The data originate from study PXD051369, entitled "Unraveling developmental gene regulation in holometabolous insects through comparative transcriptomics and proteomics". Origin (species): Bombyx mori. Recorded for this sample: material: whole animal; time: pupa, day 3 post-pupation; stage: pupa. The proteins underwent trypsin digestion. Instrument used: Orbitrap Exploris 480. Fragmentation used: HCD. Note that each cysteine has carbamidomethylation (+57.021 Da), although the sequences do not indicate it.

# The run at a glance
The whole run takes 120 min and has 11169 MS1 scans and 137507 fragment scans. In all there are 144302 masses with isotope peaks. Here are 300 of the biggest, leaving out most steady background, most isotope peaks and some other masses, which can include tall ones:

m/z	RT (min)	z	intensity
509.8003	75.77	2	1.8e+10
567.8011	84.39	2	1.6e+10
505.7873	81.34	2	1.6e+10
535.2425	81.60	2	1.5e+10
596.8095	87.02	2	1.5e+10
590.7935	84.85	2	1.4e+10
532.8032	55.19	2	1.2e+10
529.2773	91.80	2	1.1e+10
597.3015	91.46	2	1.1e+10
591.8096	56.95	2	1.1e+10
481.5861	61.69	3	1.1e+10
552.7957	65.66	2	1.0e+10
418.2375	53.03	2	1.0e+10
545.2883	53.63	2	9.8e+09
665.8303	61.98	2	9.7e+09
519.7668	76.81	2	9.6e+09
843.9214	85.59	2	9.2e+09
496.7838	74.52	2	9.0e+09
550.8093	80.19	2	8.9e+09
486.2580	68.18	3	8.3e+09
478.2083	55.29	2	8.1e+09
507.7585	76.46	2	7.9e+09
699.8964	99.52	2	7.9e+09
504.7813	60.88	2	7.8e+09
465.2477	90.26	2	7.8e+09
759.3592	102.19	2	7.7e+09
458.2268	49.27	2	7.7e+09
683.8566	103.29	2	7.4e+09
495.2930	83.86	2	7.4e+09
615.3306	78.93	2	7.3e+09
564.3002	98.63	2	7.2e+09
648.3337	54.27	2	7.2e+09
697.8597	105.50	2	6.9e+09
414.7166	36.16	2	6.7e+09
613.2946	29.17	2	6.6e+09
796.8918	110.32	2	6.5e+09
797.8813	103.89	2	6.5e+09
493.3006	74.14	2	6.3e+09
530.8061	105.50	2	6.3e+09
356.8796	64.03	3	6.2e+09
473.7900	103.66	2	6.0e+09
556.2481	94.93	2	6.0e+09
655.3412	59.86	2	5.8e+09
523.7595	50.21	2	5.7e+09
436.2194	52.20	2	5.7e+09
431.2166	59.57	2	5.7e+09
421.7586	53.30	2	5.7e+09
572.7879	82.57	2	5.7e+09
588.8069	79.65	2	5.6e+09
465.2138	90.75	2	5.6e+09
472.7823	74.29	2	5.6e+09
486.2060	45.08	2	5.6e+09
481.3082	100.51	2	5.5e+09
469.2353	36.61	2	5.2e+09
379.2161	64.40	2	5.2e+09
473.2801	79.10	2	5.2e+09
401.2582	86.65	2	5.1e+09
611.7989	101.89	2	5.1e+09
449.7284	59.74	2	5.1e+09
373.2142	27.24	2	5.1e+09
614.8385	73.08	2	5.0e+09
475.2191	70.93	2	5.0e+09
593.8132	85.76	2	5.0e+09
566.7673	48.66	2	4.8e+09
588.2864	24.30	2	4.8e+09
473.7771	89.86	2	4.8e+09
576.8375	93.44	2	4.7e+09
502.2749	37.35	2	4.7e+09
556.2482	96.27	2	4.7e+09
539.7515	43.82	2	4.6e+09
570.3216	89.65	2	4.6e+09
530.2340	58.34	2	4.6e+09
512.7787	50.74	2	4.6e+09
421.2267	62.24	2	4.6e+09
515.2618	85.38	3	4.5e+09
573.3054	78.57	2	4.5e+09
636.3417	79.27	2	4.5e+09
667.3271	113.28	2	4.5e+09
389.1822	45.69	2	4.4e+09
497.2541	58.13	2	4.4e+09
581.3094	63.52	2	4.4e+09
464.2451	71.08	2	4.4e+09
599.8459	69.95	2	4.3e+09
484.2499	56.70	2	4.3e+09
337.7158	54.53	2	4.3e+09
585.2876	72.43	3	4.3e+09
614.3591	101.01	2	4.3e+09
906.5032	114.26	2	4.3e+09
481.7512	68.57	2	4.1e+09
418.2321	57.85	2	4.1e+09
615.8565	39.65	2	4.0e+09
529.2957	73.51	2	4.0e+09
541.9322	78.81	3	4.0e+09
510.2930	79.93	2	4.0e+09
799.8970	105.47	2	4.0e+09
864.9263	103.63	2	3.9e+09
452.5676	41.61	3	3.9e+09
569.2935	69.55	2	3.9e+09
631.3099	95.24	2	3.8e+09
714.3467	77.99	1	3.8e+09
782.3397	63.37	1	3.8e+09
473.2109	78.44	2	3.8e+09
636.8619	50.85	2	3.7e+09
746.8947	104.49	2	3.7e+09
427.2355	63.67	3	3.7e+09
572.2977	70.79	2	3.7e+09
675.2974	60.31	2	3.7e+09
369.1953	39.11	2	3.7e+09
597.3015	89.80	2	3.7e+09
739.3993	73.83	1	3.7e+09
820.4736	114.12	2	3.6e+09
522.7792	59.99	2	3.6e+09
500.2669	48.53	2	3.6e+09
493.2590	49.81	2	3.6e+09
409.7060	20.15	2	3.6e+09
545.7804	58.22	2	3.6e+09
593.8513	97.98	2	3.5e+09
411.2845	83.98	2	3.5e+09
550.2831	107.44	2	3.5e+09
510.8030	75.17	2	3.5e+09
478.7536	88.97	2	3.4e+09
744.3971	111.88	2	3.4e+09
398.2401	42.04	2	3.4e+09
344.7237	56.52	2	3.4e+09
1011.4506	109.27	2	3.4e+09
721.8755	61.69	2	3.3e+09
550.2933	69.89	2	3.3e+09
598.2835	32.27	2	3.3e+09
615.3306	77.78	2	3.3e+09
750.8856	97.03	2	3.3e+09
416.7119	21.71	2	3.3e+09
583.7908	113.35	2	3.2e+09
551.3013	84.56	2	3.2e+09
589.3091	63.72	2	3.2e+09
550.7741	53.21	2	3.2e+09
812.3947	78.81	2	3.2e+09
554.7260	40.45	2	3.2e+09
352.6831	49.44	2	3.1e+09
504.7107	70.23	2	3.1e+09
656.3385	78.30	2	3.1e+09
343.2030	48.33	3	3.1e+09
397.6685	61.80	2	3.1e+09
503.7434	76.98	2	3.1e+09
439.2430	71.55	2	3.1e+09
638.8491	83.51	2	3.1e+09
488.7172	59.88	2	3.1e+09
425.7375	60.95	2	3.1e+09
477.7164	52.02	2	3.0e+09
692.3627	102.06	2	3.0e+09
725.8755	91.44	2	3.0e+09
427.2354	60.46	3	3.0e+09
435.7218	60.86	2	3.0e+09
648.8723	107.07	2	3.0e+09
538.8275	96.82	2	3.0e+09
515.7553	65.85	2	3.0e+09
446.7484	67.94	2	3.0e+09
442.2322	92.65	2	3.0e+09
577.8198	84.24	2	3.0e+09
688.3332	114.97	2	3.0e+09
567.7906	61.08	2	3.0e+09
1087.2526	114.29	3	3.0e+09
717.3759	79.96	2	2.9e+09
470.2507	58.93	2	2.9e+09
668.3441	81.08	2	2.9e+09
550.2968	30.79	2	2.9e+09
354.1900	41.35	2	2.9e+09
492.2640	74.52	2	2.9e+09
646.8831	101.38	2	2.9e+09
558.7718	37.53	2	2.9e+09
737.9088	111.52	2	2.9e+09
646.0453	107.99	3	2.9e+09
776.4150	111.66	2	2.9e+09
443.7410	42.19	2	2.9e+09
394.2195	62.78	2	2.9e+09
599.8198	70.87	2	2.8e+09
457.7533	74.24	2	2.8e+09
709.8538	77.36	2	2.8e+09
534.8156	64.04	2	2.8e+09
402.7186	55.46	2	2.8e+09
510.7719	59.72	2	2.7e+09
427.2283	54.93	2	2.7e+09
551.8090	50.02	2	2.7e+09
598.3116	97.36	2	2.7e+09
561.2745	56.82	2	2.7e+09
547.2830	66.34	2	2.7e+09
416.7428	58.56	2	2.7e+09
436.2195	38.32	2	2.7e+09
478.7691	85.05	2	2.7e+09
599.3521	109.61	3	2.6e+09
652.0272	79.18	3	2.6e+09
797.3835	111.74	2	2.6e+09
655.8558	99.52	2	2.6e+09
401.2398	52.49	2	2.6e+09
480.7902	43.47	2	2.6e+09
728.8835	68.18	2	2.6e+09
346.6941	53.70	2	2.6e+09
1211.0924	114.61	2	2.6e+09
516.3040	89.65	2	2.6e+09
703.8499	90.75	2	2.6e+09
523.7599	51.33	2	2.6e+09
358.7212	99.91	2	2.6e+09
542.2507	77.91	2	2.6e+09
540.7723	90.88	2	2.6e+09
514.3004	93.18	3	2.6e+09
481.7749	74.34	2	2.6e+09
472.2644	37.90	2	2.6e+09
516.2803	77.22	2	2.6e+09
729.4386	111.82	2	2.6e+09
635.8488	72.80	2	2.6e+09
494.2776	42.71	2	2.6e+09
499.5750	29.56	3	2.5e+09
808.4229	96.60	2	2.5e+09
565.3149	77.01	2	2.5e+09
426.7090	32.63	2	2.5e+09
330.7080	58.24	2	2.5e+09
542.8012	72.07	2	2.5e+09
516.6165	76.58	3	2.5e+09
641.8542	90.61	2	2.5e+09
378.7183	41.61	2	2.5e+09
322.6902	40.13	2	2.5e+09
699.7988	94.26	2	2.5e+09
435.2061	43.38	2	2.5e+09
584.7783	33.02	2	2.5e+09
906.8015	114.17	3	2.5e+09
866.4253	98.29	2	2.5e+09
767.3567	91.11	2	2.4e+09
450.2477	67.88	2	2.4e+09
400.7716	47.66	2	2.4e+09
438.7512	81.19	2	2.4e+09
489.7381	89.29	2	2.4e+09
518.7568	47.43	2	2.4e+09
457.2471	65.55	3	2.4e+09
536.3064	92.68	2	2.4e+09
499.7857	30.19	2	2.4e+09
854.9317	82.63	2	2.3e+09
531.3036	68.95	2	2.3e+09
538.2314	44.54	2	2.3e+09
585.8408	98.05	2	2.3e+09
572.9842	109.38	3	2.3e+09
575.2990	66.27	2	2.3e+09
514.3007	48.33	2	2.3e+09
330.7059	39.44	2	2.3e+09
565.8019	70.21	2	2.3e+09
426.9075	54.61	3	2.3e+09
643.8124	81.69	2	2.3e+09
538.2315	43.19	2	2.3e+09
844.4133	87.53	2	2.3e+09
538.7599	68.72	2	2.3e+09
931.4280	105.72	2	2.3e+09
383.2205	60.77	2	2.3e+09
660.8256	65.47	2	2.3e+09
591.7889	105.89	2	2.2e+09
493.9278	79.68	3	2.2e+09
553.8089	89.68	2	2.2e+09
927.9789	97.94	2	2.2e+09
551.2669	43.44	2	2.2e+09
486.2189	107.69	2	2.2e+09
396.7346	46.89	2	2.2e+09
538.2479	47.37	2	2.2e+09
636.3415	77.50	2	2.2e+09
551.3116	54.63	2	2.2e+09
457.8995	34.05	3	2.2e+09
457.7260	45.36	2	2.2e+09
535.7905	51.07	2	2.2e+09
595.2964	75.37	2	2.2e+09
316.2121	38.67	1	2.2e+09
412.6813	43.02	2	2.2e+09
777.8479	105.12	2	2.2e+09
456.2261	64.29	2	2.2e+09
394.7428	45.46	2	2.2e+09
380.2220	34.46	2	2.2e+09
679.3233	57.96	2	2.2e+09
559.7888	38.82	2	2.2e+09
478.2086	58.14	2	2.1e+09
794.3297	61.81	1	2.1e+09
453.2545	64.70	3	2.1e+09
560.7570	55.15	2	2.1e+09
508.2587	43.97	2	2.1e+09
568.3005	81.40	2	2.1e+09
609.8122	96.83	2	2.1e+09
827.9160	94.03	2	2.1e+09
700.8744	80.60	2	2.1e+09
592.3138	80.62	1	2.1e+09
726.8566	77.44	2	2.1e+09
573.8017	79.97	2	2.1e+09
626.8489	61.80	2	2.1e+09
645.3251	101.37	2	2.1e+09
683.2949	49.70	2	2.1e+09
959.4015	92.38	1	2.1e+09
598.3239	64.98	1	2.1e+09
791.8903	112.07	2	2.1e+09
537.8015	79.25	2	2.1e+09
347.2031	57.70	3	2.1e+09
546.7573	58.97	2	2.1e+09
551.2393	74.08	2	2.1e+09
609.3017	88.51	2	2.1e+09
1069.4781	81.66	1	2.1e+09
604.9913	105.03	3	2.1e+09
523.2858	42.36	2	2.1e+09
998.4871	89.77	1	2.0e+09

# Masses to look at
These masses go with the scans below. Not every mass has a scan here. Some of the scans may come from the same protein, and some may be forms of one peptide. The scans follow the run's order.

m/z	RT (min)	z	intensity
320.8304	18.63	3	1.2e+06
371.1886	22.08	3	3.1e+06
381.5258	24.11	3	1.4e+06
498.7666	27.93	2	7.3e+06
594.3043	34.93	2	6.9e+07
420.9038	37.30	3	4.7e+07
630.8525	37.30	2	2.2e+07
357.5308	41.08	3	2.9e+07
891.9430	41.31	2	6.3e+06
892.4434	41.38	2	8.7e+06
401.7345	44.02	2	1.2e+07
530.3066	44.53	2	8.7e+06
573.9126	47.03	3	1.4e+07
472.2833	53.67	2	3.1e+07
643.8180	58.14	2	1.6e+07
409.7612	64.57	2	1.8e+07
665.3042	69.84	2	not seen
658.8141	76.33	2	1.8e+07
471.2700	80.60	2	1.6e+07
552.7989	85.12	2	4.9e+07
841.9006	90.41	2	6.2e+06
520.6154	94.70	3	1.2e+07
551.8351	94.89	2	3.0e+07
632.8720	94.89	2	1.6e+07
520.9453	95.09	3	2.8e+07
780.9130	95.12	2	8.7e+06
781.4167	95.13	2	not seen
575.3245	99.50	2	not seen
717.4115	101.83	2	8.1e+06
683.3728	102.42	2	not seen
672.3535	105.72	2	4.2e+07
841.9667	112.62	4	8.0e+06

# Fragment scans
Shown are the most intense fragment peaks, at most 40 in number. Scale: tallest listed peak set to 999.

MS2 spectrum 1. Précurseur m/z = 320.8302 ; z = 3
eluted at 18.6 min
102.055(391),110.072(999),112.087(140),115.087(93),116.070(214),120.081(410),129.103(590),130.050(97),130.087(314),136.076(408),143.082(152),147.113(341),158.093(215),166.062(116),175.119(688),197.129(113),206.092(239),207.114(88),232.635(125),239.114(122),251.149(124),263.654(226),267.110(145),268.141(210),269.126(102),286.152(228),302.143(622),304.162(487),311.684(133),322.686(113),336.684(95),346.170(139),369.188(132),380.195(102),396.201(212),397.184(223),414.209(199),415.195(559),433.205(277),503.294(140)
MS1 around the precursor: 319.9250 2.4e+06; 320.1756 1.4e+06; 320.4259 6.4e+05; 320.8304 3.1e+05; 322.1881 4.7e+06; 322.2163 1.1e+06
Fragment matches:
| m/z | ion |
|---|---|
| 175.119 | y1 +R |
| 304.162 | y2 +E |
| 433.205 | y3 +E |
| 286.152 | b2 +ER |
| 415.195 | b3 +E |
| 158.093 | y1-NH3 |
| 268.141 | b2-H2O |
| 269.126 | b2-NH3 |
| 397.184 | b3-H2O |
| 102.055 | a1 |
| 112.087 | Imm-R-NH3 |
Matches:
1) EREIEER	0.95

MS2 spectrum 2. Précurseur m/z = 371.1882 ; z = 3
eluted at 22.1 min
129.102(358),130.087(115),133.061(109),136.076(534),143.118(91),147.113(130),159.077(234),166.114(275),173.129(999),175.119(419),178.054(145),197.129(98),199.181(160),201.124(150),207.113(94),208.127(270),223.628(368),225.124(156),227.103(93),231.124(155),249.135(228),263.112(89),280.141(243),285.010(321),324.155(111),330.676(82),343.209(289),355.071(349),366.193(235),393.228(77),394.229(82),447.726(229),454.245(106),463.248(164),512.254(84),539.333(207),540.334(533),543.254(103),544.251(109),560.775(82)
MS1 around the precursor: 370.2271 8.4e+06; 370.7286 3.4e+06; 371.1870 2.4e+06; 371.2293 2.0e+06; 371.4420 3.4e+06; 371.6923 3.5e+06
Fragment matches:
| m/z | ion |
|---|---|
| 175.119 | y1 +R |
| 343.209 | y3 +PA |
| 463.248 | y8^2+ |
| 543.254 | b5 |
| 454.245 | y4-H2O |
| 159.077 | a2 |
Matches:
1) DAERAPEPAR	0.90

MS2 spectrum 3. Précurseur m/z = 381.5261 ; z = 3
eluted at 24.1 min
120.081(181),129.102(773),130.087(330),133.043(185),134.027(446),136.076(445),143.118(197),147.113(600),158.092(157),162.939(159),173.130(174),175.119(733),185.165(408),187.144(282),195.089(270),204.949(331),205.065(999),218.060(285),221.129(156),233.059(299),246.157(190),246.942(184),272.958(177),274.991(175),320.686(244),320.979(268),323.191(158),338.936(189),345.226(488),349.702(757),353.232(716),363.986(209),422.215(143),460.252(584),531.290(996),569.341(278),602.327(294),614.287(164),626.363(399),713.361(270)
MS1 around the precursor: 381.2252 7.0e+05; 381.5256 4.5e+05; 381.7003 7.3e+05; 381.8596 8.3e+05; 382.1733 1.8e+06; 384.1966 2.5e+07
Fragment matches:
| m/z | ion |
|---|---|
| 147.113 | y1 +K |
| 614.287 | y5 |
| 713.361 | y6 +V |
| 129.102 | y1-H2O |
| 130.087 | y1-NH3 |
| 185.165 | a2 |
| 133.043 | Imm-C(cam) |
Matches:
1) IVGCVQDHSK	0.90

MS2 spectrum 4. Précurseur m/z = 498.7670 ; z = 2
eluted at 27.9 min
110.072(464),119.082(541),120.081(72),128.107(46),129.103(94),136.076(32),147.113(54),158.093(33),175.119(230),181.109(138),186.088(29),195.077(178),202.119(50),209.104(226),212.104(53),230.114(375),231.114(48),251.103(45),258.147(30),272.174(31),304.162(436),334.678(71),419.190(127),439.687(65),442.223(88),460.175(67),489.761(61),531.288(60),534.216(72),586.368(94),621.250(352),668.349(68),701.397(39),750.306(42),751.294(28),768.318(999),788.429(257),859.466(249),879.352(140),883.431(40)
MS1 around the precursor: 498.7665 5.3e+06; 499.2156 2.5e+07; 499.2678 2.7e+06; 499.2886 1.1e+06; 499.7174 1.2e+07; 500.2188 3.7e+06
Fragment matches:
| m/z | ion |
|---|---|
| 175.119 | y1 +R |
| 586.368 | y5 |
| 701.397 | y6 +D |
| 788.429 | y7 +S |
| 859.466 | y8 +A |
| 209.104 | b2 +HA |
| 158.093 | y1-NH3 |
| 181.109 | a2 |
| 489.761 | p-H2O^2+ |
| 110.072 | Imm-H |
Matches:
1) HASDVQALR	0.99

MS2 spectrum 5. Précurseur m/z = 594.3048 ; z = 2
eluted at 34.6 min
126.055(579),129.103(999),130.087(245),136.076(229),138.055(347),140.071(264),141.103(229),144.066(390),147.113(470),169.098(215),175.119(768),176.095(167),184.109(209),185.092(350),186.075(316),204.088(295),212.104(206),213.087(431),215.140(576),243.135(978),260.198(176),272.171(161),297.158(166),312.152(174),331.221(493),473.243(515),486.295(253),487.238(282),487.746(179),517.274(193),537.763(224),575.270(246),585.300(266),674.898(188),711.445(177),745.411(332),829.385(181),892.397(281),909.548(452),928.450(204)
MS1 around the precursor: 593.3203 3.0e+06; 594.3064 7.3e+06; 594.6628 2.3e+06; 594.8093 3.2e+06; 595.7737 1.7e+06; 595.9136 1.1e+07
Fragment matches:
| m/z | ion |
|---|---|
| 175.119 | y1 +R |
| 331.221 | y2 +R |
| 473.243 | y8^2+ |
| 537.763 | y9^2+ +E |
| 243.135 | b2 +IE |
| 829.385 | y7-NH3 |
| 928.450 | y8-NH3 |
| 215.140 | a2 |
| 585.300 | p-H2O^2+ |
Matches:
1) IEVSTPDDRR	0.90

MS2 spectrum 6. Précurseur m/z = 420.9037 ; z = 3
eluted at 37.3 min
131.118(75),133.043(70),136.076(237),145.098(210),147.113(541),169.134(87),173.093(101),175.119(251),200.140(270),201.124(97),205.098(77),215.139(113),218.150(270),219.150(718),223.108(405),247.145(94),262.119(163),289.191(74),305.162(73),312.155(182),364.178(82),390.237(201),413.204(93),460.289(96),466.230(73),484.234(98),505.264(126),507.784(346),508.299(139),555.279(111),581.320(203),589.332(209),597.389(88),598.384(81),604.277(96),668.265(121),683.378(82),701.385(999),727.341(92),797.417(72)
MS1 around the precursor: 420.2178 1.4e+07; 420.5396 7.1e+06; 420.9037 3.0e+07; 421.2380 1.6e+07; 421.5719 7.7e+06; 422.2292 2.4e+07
Fragment matches:
| m/z | ion |
|---|---|
| 147.113 | y1 +K |
| 218.150 | y2 +A |
| 289.191 | y3 +A |
| 145.098 | y3^2+ |
| 390.237 | y4 +T |
| 505.264 | y5 +D |
| 701.385 | y7 +PV |
| 507.784 | y11^2+ |
| 581.320 | y12^2+ +F |
| 247.145 | b2 +VF |
| 200.140 | y2-H2O |
| 201.124 | y2-NH3 |
| 683.378 | y7-H2O |
| 219.150 | a2 |
| 173.093 | int TA |
| 205.098 | int FG |
| 262.119 | int FGG |
| 312.155 | int PVD |
| 413.204 | int PVDT |
| 555.279 | int PVDTAA |
Matches:
1) VFGGAKPVDTAAK	0.99

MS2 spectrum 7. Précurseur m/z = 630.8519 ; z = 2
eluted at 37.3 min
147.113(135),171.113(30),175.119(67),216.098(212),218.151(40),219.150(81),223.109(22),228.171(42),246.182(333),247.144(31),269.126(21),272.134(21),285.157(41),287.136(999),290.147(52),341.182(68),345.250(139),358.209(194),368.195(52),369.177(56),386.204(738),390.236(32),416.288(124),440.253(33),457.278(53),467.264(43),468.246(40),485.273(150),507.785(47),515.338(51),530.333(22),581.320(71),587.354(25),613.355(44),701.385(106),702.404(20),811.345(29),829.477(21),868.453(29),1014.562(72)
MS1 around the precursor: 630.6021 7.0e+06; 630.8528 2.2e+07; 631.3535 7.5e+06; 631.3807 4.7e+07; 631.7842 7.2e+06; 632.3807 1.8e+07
Same neutral mass as scan 6, at another charge and at about the same time. Shared peaks include that scan's b2, y1, y2, y4, y7, y11^2+ and y12^2+.
Fragment matches:
| m/z | ion |
|---|---|
| 147.113 | y1 +K |
| 218.151 | y2 +A |
| 390.236 | y4 +TA |
| 701.385 | y7 +PVD |
| 829.477 | y8 +K |
| 1014.562 | y11 +GGA |
| 507.785 | y11^2+ |
| 581.320 | y12^2+ +F |
| 247.144 | b2 +VF |
| 219.150 | a2 |
Matches:
1) VFGGAKPVDTAAK	0.90

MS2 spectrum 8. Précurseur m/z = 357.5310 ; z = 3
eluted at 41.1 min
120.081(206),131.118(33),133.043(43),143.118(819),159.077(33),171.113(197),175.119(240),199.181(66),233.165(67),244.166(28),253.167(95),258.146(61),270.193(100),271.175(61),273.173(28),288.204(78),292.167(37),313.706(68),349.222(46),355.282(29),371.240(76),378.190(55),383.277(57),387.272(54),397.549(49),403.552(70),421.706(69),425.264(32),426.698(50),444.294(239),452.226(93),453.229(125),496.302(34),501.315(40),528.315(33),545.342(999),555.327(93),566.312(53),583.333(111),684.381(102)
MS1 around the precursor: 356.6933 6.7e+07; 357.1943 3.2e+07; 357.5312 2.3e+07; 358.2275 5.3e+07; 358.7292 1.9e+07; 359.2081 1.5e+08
Fragment matches:
| m/z | ion |
|---|---|
| 175.119 | y1 +R |
| 288.204 | y2 +L |
| 425.264 | y3 +H |
| 496.302 | y4 +A |
| 583.333 | y5 +S |
| 292.167 | y5^2+ |
| 684.381 | y6 +T |
| 270.193 | y2-H2O |
| 271.175 | y2-NH3 |
| 566.312 | y5-NH3 |
| 199.181 | a2 |
| 133.043 | Imm-C(cam) |
Matches:
1) LLCTSAHLR	0.99

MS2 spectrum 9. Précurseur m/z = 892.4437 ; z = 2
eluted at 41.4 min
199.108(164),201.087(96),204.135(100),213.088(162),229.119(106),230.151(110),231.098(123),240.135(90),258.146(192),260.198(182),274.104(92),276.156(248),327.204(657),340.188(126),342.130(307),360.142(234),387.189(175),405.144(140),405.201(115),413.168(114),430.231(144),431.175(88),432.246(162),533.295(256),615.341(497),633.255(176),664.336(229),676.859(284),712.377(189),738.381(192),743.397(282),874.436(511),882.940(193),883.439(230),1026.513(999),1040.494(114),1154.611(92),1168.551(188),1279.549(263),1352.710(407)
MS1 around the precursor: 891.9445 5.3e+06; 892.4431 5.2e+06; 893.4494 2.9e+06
Fragment matches:
| m/z | ion |
|---|---|
| 276.156 | y2 +EK |
| 405.201 | y3 +E |
| 615.341 | y5 +PL |
| 743.397 | y7 +GA |
| 1026.513 | y10 +PAD |
| 1154.611 | y11 +K |
| 1352.710 | y13 +PT |
| 676.859 | y13^2+ |
| 712.377 | y14^2+ +A |
| 231.098 | b2 +ET |
| 360.142 | b3 +E |
| 431.175 | b4 +A |
| 1040.494 | b10 |
| 1168.551 | b12 +GA |
| 258.146 | y2-H2O |
| 387.189 | y3-H2O |
| 213.088 | b2-H2O |
| 342.130 | b3-H2O |
| 413.168 | b4-H2O |
| 882.940 | p-H2O^2+ |
| 883.439 | p-NH3^2+ |
| 199.108 | int PT |
| 201.087 | int EA |
| 230.151 | int TK |
| 327.204 | int PTK |
| 340.188 | int PLE |
Matches:
1) ETEAPTKPADGAPLEEK picked at isotope +1	0.99

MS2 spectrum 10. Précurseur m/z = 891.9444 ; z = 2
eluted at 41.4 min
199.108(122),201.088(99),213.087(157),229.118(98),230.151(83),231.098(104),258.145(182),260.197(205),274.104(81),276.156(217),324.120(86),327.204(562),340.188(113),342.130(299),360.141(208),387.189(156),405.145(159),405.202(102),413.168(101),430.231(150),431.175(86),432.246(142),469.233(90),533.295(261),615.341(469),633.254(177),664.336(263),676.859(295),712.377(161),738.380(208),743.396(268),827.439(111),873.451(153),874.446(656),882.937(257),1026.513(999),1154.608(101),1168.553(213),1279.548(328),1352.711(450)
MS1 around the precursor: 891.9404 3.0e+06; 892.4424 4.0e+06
Fragment matches:
| m/z | ion |
|---|---|
| 276.156 | y2 +EK |
| 405.202 | y3 +E |
| 615.341 | y5 +PL |
| 743.396 | y7 +GA |
| 1026.513 | y10 +PAD |
| 1154.608 | y11 +K |
| 1352.711 | y13 +PT |
| 676.859 | y13^2+ |
| 712.377 | y14^2+ +A |
| 231.098 | b2 +ET |
| 360.141 | b3 +E |
| 431.175 | b4 +A |
| 1168.553 | b12 |
| 258.145 | y2-H2O |
| 387.189 | y3-H2O |
| 213.087 | b2-H2O |
| 342.130 | b3-H2O |
| 413.168 | b4-H2O |
| 882.937 | p-H2O^2+ |
| 199.108 | int PT |
| 201.088 | int EA |
| 230.151 | int TK |
| 327.204 | int PTK |
| 340.188 | int PLE |
| 469.233 | int PLEE |
Matches:
1) ETEAPTKPADGAPLEEK	0.99

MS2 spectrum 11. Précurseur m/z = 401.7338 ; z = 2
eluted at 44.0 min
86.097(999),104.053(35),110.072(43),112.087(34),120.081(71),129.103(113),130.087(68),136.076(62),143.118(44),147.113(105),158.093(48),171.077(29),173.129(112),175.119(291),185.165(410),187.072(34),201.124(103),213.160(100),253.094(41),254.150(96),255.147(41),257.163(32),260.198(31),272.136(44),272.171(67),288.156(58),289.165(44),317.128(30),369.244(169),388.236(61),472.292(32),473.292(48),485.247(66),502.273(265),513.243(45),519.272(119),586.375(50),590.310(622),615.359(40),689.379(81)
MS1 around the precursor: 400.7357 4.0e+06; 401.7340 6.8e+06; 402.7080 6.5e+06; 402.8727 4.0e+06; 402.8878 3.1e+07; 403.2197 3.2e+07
Fragment matches:
| m/z | ion |
|---|---|
| 175.119 | y1 +R |
| 519.272 | y5 |
| 590.310 | y6 +A |
| 689.379 | y7 +V |
| 213.160 | b2 +LV |
| 158.093 | y1-NH3 |
| 257.163 | y2-NH3 |
| 185.165 | a2 |
| 317.128 | int AGGM |
| 86.097 | Imm-L/I |
| 104.053 | Imm-M |
| 112.087 | Imm-R-NH3 |
Matches:
1) LVAGGMVR	0.70

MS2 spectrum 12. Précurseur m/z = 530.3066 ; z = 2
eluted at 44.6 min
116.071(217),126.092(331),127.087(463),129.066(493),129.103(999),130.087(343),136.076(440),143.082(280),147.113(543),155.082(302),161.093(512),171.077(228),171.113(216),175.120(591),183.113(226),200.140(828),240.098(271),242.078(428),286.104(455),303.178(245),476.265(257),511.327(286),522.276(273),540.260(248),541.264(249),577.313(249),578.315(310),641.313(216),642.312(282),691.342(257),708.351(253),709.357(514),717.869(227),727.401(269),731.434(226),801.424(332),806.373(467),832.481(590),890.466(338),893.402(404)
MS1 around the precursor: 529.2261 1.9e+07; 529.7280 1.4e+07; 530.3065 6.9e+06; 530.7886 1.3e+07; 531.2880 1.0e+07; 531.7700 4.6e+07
Fragment matches:
| m/z | ion |
|---|---|
| 147.113 | y1 +K |
| 731.434 | y6 |
| 832.481 | y7 +T |
| 129.103 | y1-H2O |
| 130.087 | y1-NH3 |
| 540.260 | b5-NH3 |
| 200.140 | a2 |
Matches:
1) NLTLDEVKK	0.70

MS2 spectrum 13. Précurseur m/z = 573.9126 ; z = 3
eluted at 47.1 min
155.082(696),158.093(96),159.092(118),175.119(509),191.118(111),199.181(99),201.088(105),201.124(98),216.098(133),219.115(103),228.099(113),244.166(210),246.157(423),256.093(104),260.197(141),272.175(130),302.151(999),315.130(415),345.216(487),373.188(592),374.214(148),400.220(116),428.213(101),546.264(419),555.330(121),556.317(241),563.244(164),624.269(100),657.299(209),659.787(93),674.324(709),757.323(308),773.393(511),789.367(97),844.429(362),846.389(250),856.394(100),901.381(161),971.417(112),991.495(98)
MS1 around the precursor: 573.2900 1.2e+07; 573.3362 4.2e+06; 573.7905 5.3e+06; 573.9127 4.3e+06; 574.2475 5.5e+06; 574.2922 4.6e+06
Fragment matches:
| m/z | ion |
|---|---|
| 175.119 | y1 +R |
| 246.157 | y2 +A |
| 563.244 | y5 +SDD |
| 757.323 | y7 +GH |
| 856.394 | y8 +V |
| 971.417 | y9 +D |
| 624.269 | y11^2+ +FE |
| 659.787 | y12^2+ +A |
| 158.093 | y1-NH3 |
| 256.093 | b3-H2O |
Matches:
1) DGTQAFEDVGHSDDAR	0.99

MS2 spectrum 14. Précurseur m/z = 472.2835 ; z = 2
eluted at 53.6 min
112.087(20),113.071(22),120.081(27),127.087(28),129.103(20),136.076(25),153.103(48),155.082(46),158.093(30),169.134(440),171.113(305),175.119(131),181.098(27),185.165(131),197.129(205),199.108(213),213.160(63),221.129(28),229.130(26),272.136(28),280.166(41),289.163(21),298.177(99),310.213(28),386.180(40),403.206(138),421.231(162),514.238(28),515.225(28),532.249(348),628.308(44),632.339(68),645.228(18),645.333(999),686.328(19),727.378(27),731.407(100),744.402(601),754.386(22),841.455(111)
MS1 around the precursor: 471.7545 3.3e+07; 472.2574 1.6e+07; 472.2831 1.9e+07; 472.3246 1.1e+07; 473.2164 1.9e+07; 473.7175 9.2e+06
Fragment matches:
| m/z | ion |
|---|---|
| 175.119 | y1 +R |
| 632.339 | y5 |
| 731.407 | y6 +V |
| 213.160 | b2 +VL |
| 158.093 | y1-NH3 |
| 185.165 | a2 |
| 112.087 | Imm-R-NH3 |
Matches:
1) VLVSELQR	0.90

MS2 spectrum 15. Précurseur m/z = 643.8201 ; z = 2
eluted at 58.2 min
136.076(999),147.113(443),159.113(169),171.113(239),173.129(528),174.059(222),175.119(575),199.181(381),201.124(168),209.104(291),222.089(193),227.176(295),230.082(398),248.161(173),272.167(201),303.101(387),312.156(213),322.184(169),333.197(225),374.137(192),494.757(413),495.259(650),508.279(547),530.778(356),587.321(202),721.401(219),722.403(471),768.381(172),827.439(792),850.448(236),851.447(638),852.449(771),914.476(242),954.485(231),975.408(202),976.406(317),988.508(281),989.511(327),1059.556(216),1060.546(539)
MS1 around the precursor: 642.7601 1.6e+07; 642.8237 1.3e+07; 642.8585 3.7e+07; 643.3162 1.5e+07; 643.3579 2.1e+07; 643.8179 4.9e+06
Fragment matches:
| m/z | ion |
|---|---|
| 147.113 | y1 +K |
| 248.161 | y2 +T |
| 508.279 | y4 +PY |
| 136.076 | Imm-Y |
Matches:
1) FGQSVMQPYTK picked at isotope +1	0.50

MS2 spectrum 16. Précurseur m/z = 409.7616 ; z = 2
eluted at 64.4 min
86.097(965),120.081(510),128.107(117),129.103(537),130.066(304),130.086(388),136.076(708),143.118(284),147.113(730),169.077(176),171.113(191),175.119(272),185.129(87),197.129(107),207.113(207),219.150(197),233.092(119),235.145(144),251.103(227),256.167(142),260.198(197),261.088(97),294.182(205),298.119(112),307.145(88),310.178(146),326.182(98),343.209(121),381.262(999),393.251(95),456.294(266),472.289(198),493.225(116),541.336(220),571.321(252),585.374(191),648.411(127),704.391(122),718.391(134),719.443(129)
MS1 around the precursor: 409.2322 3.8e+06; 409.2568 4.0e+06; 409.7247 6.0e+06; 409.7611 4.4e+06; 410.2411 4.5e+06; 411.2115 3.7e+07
Fragment matches:
| m/z | ion |
|---|---|
| 147.113 | y1 +K |
| 294.182 | y2 +F |
| 393.251 | y3 +V |
| 648.411 | y6 +AAI |
| 719.443 | y7 +A |
| 171.113 | b2 +VA |
| 129.103 | y1-H2O |
| 130.086 | y1-NH3 |
| 143.118 | a2 |
| 256.167 | int AAI |
| 86.097 | Imm-L/I |
| 120.081 | Imm-F |
Matches:
1) VAAAIVFK	0.99

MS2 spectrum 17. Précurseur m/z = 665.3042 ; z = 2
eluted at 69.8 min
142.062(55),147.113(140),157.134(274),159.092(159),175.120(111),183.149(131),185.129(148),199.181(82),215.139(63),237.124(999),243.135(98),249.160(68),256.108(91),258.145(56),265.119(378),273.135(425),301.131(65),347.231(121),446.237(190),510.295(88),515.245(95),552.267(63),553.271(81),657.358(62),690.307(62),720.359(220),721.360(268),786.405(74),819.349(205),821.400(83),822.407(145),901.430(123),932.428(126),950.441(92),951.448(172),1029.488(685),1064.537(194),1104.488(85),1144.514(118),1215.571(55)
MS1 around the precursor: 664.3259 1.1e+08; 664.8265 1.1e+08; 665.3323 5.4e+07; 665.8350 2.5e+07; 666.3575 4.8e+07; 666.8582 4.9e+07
Fragment matches:
| m/z | ion |
|---|---|
| 175.120 | y1 +R |
| 446.237 | y4 +GVD |
| 690.307 | y6 +ED |
| 819.349 | y7 +E |
| 932.428 | y8 +I |
| 1029.488 | y9 +P |
| 515.245 | y9^2+ |
| 1215.571 | y10 +W |
| 301.131 | b2 +NW |
| 273.135 | a2 |
| 159.092 | Imm-W |
Matches:
1) NWPIEEDGVDR	0.90

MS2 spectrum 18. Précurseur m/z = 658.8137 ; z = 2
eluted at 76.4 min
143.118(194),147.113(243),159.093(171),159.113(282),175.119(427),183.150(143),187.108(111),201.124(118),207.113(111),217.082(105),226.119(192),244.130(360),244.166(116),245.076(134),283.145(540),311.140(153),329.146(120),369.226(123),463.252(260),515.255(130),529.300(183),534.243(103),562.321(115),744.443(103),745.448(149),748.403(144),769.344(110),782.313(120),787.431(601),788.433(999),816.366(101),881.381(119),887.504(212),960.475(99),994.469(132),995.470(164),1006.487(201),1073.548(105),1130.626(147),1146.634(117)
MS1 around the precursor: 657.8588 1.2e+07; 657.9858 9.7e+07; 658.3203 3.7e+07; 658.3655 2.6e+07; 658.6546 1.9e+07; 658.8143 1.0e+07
Fragment matches:
| m/z | ion |
|---|---|
| 147.113 | y1 +K |
| 463.252 | y4 +TNT |
| 562.321 | y5 +V |
| 748.403 | y6 +W |
| 1006.487 | y8 +EE |
| 311.140 | b2 +YF |
| 283.145 | a2 |
| 159.093 | Imm-W |
Matches:
1) YFEEWVTNTK	0.99

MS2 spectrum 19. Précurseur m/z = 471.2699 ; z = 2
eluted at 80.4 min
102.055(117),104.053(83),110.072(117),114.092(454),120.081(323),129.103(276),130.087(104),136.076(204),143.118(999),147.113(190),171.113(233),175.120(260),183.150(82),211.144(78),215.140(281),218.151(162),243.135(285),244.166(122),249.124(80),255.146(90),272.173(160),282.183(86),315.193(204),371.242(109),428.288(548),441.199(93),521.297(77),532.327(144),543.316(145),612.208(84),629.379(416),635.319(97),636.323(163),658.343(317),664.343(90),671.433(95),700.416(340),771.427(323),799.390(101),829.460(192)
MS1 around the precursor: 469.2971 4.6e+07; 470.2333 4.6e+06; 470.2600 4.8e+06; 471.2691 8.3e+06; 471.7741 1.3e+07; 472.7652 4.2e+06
Fragment matches:
| m/z | ion |
|---|---|
| 147.113 | y1 +K |
| 218.151 | y2 +A |
| 428.288 | y4 +PL |
| 543.316 | y5 +D |
| 658.343 | y6 +D |
| 771.427 | y7 +L |
| 171.113 | b2 +GL |
| 129.103 | y1-H2O |
| 130.087 | y1-NH3 |
| 143.118 | a2 |
| 282.183 | int PLA |
| 441.199 | int LDDP |
Matches:
1) GLLDDPLAK	0.98

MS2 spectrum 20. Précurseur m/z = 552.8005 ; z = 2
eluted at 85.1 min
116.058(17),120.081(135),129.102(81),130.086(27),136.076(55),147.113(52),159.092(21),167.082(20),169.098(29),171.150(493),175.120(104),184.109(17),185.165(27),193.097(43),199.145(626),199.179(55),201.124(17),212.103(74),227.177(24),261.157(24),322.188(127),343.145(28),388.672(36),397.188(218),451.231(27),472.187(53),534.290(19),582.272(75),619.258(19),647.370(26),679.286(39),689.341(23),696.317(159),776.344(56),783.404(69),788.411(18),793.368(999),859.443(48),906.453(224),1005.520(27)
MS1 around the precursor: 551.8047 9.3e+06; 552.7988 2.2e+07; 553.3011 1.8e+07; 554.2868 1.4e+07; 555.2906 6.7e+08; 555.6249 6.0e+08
Fragment matches:
| m/z | ion |
|---|---|
| 175.120 | y1 +R |
| 322.188 | y2 +F |
| 451.231 | y3 +E |
| 582.272 | y4 +M |
| 696.317 | y5 +N |
| 793.368 | y6 +P |
| 397.188 | y6^2+ |
| 906.453 | y7 +I |
| 1005.520 | y8 +V |
| 199.145 | b2 +VV |
| 783.404 | b7 |
| 679.286 | y5-NH3 |
| 776.344 | y6-NH3 |
| 388.672 | y6-NH3^2+ |
| 171.150 | a2 |
| 184.109 | int PN-CO |
| 212.103 | int PN |
| 343.145 | int PNM |
| 472.187 | int PNME |
| 619.258 | int PNMEF |
| 120.081 | Imm-F |
Matches:
1) VVIPNMEFR	0.99

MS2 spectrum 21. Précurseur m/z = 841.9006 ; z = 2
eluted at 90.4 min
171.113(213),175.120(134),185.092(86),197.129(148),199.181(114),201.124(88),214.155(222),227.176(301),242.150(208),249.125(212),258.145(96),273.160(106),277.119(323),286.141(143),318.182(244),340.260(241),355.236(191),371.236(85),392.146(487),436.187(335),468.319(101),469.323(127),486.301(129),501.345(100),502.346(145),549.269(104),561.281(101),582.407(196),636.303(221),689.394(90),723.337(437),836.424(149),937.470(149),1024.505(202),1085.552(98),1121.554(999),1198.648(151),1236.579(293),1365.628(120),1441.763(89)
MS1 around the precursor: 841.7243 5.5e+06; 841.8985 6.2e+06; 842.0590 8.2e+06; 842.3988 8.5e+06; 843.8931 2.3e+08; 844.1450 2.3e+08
Fragment matches:
| m/z | ion |
|---|---|
| 436.187 | y3 +CEK |
| 549.269 | y4 +I |
| 636.303 | y5 +S |
| 723.337 | y6 +S |
| 836.424 | y7 +L |
| 937.470 | y8 +T |
| 1024.505 | y9 +S |
| 1121.554 | y10 +P |
| 561.281 | y10^2+ |
| 1236.579 | y11 +D |
| 1365.628 | y12 +E |
| 171.113 | b2 +GL |
| 318.182 | b3 +F |
| 258.145 | y2-H2O |
| 185.092 | int PS |
| 201.124 | int LS |
| 249.125 | int FE-CO |
| 277.119 | int FE |
| 286.141 | int PST |
| 392.146 | int FED |
Matches:
1) GLFEDPSTLSSICEK	0.99

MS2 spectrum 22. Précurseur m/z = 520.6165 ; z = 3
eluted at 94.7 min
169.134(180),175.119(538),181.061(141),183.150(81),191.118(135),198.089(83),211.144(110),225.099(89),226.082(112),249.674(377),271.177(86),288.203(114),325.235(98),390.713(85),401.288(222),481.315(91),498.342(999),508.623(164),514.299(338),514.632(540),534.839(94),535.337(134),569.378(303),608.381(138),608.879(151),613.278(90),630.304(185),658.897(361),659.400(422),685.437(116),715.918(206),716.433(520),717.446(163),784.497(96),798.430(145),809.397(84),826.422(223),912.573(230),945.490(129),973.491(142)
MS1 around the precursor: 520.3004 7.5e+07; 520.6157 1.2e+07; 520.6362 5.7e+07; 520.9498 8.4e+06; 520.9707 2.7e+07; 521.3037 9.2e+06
Fragment matches:
| m/z | ion |
|---|---|
| 175.119 | y1 +R |
| 288.203 | y2 +L |
| 401.288 | y3 +I |
| 685.437 | y6 +ING |
| 271.177 | y2-NH3 |
| 191.118 | a2 |
Matches:
1) FATGDFHVINGILR	0.90

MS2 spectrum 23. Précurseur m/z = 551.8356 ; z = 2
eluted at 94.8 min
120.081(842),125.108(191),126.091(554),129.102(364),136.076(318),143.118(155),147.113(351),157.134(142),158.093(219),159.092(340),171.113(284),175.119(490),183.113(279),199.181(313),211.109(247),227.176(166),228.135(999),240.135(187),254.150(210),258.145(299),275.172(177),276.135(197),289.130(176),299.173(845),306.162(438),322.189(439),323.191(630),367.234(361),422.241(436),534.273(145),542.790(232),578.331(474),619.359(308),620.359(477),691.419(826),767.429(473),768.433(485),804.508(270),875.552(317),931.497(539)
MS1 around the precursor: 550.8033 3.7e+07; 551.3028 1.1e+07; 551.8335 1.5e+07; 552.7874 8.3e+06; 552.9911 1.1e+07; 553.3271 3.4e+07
Fragment matches:
| m/z | ion |
|---|---|
| 147.113 | y1 +K |
| 275.172 | y2 +Q |
| 422.241 | y3 +F |
| 578.331 | y5 +GV |
| 691.419 | y6 +L |
| 804.508 | y7 +I |
| 228.135 | b2 +LN |
| 299.173 | b3 +A |
| 129.102 | y1-H2O |
| 258.145 | y2-NH3 |
| 211.109 | b2-NH3 |
| 120.081 | Imm-F |
Matches:
1) LNAILGVFQK	0.99

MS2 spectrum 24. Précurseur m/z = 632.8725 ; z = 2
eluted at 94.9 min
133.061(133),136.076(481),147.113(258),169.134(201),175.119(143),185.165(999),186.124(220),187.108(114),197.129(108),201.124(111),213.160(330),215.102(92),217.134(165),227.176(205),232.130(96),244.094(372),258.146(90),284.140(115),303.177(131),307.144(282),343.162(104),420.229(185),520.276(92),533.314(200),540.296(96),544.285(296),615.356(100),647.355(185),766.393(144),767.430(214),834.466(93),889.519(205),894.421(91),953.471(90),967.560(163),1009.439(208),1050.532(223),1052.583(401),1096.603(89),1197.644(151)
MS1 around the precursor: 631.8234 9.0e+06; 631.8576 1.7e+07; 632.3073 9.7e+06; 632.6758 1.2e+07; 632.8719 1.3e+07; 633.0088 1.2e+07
Fragment matches:
| m/z | ion |
|---|---|
| 147.113 | y1 +K |
| 307.144 | y2 +C |
| 420.229 | y3 +I |
| 533.314 | y4 +L |
| 889.519 | y8 |
| 1052.583 | y9 +Y |
| 213.160 | b2 +VI |
| 520.276 | b5 +YGS |
| 615.356 | b6-H2O |
| 185.165 | a2 |
| 201.124 | int SL |
| 227.176 | int LI |
| 258.146 | int GSL |
| 136.076 | Imm-Y |
Matches:
1) VIYGSLVLICK	0.99

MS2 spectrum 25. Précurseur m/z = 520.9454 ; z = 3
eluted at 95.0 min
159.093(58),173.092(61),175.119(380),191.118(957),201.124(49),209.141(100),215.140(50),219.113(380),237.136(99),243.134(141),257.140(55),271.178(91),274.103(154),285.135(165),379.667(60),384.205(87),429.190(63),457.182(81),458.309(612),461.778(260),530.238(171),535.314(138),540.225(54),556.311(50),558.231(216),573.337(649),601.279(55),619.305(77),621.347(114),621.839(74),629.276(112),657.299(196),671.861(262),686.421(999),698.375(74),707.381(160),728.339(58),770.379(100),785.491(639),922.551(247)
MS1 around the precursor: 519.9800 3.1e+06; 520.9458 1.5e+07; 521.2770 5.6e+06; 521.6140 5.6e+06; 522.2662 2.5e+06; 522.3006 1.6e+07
Fragment matches:
| m/z | ion |
|---|---|
| 175.119 | y1 +R |
| 458.309 | y4 +GIL |
| 573.337 | y5 +N(deam) |
| 686.421 | y6 +I |
| 785.491 | y7 +V |
| 922.551 | y8 +H |
| 461.778 | y8^2+ |
| 535.314 | y9^2+ +F |
| 671.861 | y12^2+ +TGD |
| 707.381 | y13^2+ +A |
| 219.113 | b2 +FA |
| 271.178 | y2-NH3 |
| 556.311 | y5-NH3 |
| 698.375 | y13-H2O^2+ |
| 379.667 | b7-H2O^2+ |
| 191.118 | a2 |
| 173.092 | int AT |
| 209.141 | int HV-CO |
| 237.136 | int HV |
| 257.140 | int FH-CO |
| 274.103 | int TGD |
| 285.135 | int FH |
| 384.205 | int FHV |
| 457.182 | int GDFH |
Matches:
1) FATGDFHVIN(deam)GILR	0.99

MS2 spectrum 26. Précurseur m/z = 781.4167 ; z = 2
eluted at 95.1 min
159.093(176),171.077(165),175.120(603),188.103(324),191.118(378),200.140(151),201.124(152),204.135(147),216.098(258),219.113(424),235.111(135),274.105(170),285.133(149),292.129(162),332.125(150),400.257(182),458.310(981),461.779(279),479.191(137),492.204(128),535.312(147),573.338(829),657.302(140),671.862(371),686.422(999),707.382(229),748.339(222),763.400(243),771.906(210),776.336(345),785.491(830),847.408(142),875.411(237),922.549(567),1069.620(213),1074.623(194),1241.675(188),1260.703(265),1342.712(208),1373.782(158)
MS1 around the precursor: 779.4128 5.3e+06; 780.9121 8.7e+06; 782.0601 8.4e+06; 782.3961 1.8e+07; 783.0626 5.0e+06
Fragment matches:
| m/z | ion |
|---|---|
| 175.120 | y1 +R |
| 458.310 | y4 +GIL |
| 573.338 | y5 +N(deam) |
| 686.422 | y6 +I |
| 785.491 | y7 +V |
| 922.549 | y8 +H |
| 461.779 | y8^2+ |
| 1069.620 | y9 +F |
| 535.312 | y9^2+ |
| 1241.675 | y11 +GD |
| 1342.712 | y12 +T |
| 671.862 | y12^2+ |
| 707.382 | y13^2+ +A |
| 219.113 | b2 +FA |
| 776.336 | b7 |
| 875.411 | b8 +V |
| 191.118 | a2 |
| 748.339 | a7 |
| 847.408 | a8 |
| 771.906 | p-H2O^2+ |
| 274.105 | int TGD |
| 285.133 | int FH |
Matches:
1) FATGDFHVIN(deam)GILR picked at isotope +1	0.40

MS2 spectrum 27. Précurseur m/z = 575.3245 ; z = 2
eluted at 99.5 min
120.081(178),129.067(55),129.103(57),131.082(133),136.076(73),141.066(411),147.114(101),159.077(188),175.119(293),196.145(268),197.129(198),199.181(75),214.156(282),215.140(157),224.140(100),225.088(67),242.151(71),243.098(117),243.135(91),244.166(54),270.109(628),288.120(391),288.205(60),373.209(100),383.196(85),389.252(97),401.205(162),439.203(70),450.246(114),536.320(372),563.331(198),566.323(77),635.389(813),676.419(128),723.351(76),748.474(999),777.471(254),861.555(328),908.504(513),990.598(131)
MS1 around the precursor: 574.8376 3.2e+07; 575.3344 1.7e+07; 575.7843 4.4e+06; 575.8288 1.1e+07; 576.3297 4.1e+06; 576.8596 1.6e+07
Fragment matches:
| m/z | ion |
|---|---|
| 175.119 | y1 +R |
| 450.246 | y3 +FQ |
| 563.331 | y4 +L |
| 676.419 | y5 +L |
| 777.471 | y6 +T |
| 908.504 | y7 +M |
| 242.151 | b2 +QI |
| 224.140 | b2-H2O |
| 214.156 | a2 |
| 566.323 | p-H2O^2+ |
| 120.081 | Imm-F |
Matches:
1) QIMTLLFQR	0.99

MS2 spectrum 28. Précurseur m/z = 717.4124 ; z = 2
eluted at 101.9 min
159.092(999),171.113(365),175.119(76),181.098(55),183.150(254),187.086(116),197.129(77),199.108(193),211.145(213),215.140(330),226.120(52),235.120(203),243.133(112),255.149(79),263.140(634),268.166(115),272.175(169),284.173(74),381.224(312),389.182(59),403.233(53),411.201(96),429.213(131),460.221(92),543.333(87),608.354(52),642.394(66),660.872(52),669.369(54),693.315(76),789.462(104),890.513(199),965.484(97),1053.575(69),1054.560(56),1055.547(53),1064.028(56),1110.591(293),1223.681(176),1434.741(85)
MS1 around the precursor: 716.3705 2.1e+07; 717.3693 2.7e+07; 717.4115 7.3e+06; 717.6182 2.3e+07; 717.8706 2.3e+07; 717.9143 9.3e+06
Fragment matches:
| m/z | ion |
|---|---|
| 175.119 | y1 +R |
| 272.175 | y2 +P |
| 543.333 | y5 +ATV |
| 642.394 | y6 +V |
| 789.462 | y7 +F |
| 890.513 | y8 +T |
| 1053.575 | y9 +Y |
| 1110.591 | y10 +G |
| 1223.681 | y11 +L |
| 660.872 | y12^2+ +P |
| 211.145 | b2 +LP |
| 255.149 | y2-NH3 |
| 183.150 | a2 |
| 268.166 | int PLG |
Matches:
1) LPLGYTFVATVPR	0.99

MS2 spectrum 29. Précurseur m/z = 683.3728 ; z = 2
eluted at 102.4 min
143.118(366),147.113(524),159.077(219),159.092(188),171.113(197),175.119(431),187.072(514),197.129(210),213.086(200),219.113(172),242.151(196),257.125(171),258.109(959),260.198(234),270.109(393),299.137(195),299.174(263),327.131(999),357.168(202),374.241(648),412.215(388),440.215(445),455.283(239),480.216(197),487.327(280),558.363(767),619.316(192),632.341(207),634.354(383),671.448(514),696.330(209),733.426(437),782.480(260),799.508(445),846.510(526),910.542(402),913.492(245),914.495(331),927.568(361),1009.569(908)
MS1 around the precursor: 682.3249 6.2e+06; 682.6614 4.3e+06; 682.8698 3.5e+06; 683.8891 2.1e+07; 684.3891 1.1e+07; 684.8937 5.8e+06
Fragment matches:
| m/z | ion |
|---|---|
| 175.119 | y1 +R |
| 634.354 | y6 |
| 733.426 | y7 +V |
| 846.510 | y8 +L |
| 1009.569 | y9 +Y |
| 187.072 | b2 +DA |
| 258.109 | b3 +A |
| 159.077 | a2 |
| 242.151 | int AAV |
Matches:
1) DAAVYLVTSLASR	0.99

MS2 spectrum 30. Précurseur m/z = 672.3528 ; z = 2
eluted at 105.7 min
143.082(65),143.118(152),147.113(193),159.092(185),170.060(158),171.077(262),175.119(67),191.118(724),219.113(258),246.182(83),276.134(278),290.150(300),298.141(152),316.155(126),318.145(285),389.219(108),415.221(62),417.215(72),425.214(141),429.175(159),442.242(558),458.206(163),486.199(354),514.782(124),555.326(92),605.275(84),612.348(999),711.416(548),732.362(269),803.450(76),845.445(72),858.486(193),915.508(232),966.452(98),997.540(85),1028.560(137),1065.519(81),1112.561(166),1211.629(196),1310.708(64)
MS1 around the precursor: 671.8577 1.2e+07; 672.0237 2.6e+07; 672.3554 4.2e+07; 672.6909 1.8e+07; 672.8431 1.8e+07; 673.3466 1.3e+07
Fragment matches:
| m/z | ion |
|---|---|
| 147.113 | y1 +K |
| 732.362 | y6 |
| 845.445 | y7 +I |
| 159.092 | Imm-W |
Matches:
1) WPTLIPEMVEK picked at isotope +1	0.35
2) EIQQRKEQER	0.05
More than one sequence is compatible with the scan.

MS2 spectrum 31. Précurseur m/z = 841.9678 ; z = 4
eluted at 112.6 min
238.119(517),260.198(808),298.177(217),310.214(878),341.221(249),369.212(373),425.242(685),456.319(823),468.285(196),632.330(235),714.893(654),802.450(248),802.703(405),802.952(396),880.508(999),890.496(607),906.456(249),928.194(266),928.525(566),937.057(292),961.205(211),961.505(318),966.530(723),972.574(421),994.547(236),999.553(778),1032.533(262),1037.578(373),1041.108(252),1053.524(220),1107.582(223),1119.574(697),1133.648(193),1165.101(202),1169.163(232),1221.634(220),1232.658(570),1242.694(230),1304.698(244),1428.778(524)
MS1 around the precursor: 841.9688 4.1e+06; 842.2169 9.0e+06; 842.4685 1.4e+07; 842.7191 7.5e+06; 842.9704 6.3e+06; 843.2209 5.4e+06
Fragment matches:
| m/z | ion |
|---|---|
| 260.198 | y2 +LK |
| 456.319 | y4 +PV |
| 880.508 | y15^2+ |
| 937.057 | y16^2+ +L |
| 972.574 | y17^2+ +A |
| 1041.108 | y18^2+ +H |
| 1133.648 | y20^2+ +AN |
| 1169.163 | y21^2+ +A |
| 1242.694 | y22^2+ +F |
| 890.496 | y24^3+ +GQ |
| 928.194 | y25^3+ +L |
| 966.530 | y26^3+ +D |
| 999.553 | y27^3+ +V |
| 802.450 | y29^4+ +PL |
| 369.212 | b4 |
| 468.285 | b5 +V |
| 341.221 | y6-NH3^2+ |
| 238.119 | b3-H2O |
| 298.177 | int SPL |
| 310.214 | int PLV |
| 425.242 | int PLVD |
| 802.703 | y29^4+ M+1 |
| 802.952 | y29^4+ M+2 |
| 928.525 | y25^3+ M+1 |
Matches:
1) ASPLVDLGQFAANHALPELQRPNLNELPVLK	0.90

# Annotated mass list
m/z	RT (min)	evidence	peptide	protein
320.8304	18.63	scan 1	EREIEER	Eukaryotic initiation factor 4B protein (Q0N2S3)
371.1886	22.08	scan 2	DAERAPEPAR	Eukaryotic initiation factor 4B protein (Q0N2S3)
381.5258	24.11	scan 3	IVGCVQDHSK	PLAC domain-containing protein (A0A8R2ALT3)
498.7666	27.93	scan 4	HASDVQALR	Exportin-2 (A0A8R2ANK0)
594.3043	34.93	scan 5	IEVSTPDDRR	Eukaryotic initiation factor 4B protein (Q0N2S3)
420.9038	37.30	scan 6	VFGGAKPVDTAAK	Eukaryotic initiation factor 4B protein (Q0N2S3)
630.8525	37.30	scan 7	VFGGAKPVDTAAK	Eukaryotic initiation factor 4B protein (Q0N2S3)
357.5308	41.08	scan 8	LLCTSAHLR	Exportin-2 (A0A8R2ANK0)
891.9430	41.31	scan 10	ETEAPTKPADGAPLEEK	Eukaryotic initiation factor 4B protein (Q0N2S3)
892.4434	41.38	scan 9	ETEAPTKPADGAPLEEK picked at isotope +1	Eukaryotic initiation factor 4B protein (Q0N2S3)
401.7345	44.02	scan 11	LVAGGMVR (uncertain)	Exportin-2 (A0A8R2ANK0), if the peptide is right
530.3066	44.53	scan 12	NLTLDEVKK (uncertain)	Cytochrome b5 (A0A8R2HNH8), if the peptide is right
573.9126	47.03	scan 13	DGTQAFEDVGHSDDAR	Cytochrome b5 (A0A8R2HNH8)
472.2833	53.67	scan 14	VLVSELQR	Exportin-2 (A0A8R2ANK0)
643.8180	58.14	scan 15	FGQSVMQPYTK picked at isotope +1 (uncertain)	Exportin-2 (A0A8R2ANK0), if the peptide is right
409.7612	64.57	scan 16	VAAAIVFK	Exportin-2 (A0A8R2ANK0)
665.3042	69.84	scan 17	NWPIEEDGVDR	Exportin-2 (A0A8R2ANK0)
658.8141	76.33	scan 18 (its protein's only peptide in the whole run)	YFEEWVTNTK	Protein PET100 homolog, mitochondrial (A0A8R1WK74) (rests on one peptide)
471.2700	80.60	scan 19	GLLDDPLAK	Exportin-2 (A0A8R2ANK0)
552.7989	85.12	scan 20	VVIPNMEFR	Exportin-2 (A0A8R2ANK0)
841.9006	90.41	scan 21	GLFEDPSTLSSICEK	Exportin-2 (A0A8R2ANK0)
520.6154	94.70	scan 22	FATGDFHVINGILR	Exportin-2 (A0A8R2ANK0)
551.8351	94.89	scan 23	LNAILGVFQK	Exportin-2 (A0A8R2ANK0)
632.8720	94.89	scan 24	VIYGSLVLICK	Exportin-2 (A0A8R2ANK0)
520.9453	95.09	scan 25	FATGDFHVIN(deam)GILR	Exportin-2 (A0A8R2ANK0)
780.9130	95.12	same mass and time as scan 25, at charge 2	FATGDFHVIN(deam)GILR	Exportin-2 (A0A8R2ANK0)
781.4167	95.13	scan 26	FATGDFHVIN(deam)GILR picked at isotope +1 (only a guess)	Exportin-2 (A0A8R2ANK0), if the peptide is right
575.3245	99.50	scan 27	QIMTLLFQR	Exportin-2 (A0A8R2ANK0)
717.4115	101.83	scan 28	LPLGYTFVATVPR	PLAC domain-containing protein (A0A8R2ALT3)
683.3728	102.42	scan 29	DAAVYLVTSLASR	Exportin-2 (A0A8R2ANK0)
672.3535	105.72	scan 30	WPTLIPEMVEK picked at isotope +1 (only a guess)	Exportin-2 (A0A8R2ANK0), if the peptide is right
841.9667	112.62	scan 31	ASPLVDLGQFAANHALPELQRPNLNELPVLK	Exportin-2 (A0A8R2ANK0)

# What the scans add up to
- Scans 1, 2, 5, 6, 7, 9 and 10: 5 peptides of Eukaryotic initiation factor 4B protein (778479, Q0N2S3). These scans cover residues 150-159, 224-233, 318-334 and 348-367 of its 394 residues.
- Scans 3 and 28: 2 peptides of PLAC domain-containing protein (A0A8R2ALT3). These scans cover residues 230-242 and 482-491 of its 801 residues.
- Scans 4, 8, 14, 16, 17, 19, 20, 21, 22, 23, 24, 25, 27, 29 and 31: 14 peptides of Exportin-2 (A0A8R2ANK0). These scans cover residues 61-68, 74-84, 139-152, 199-218, 333-356, 429-441, 452-482, 724-733, 766-774, 822-829, 846-854 and 908-916 of its 966 residues. Scans 11, 15, 26 and 30 may belong here too.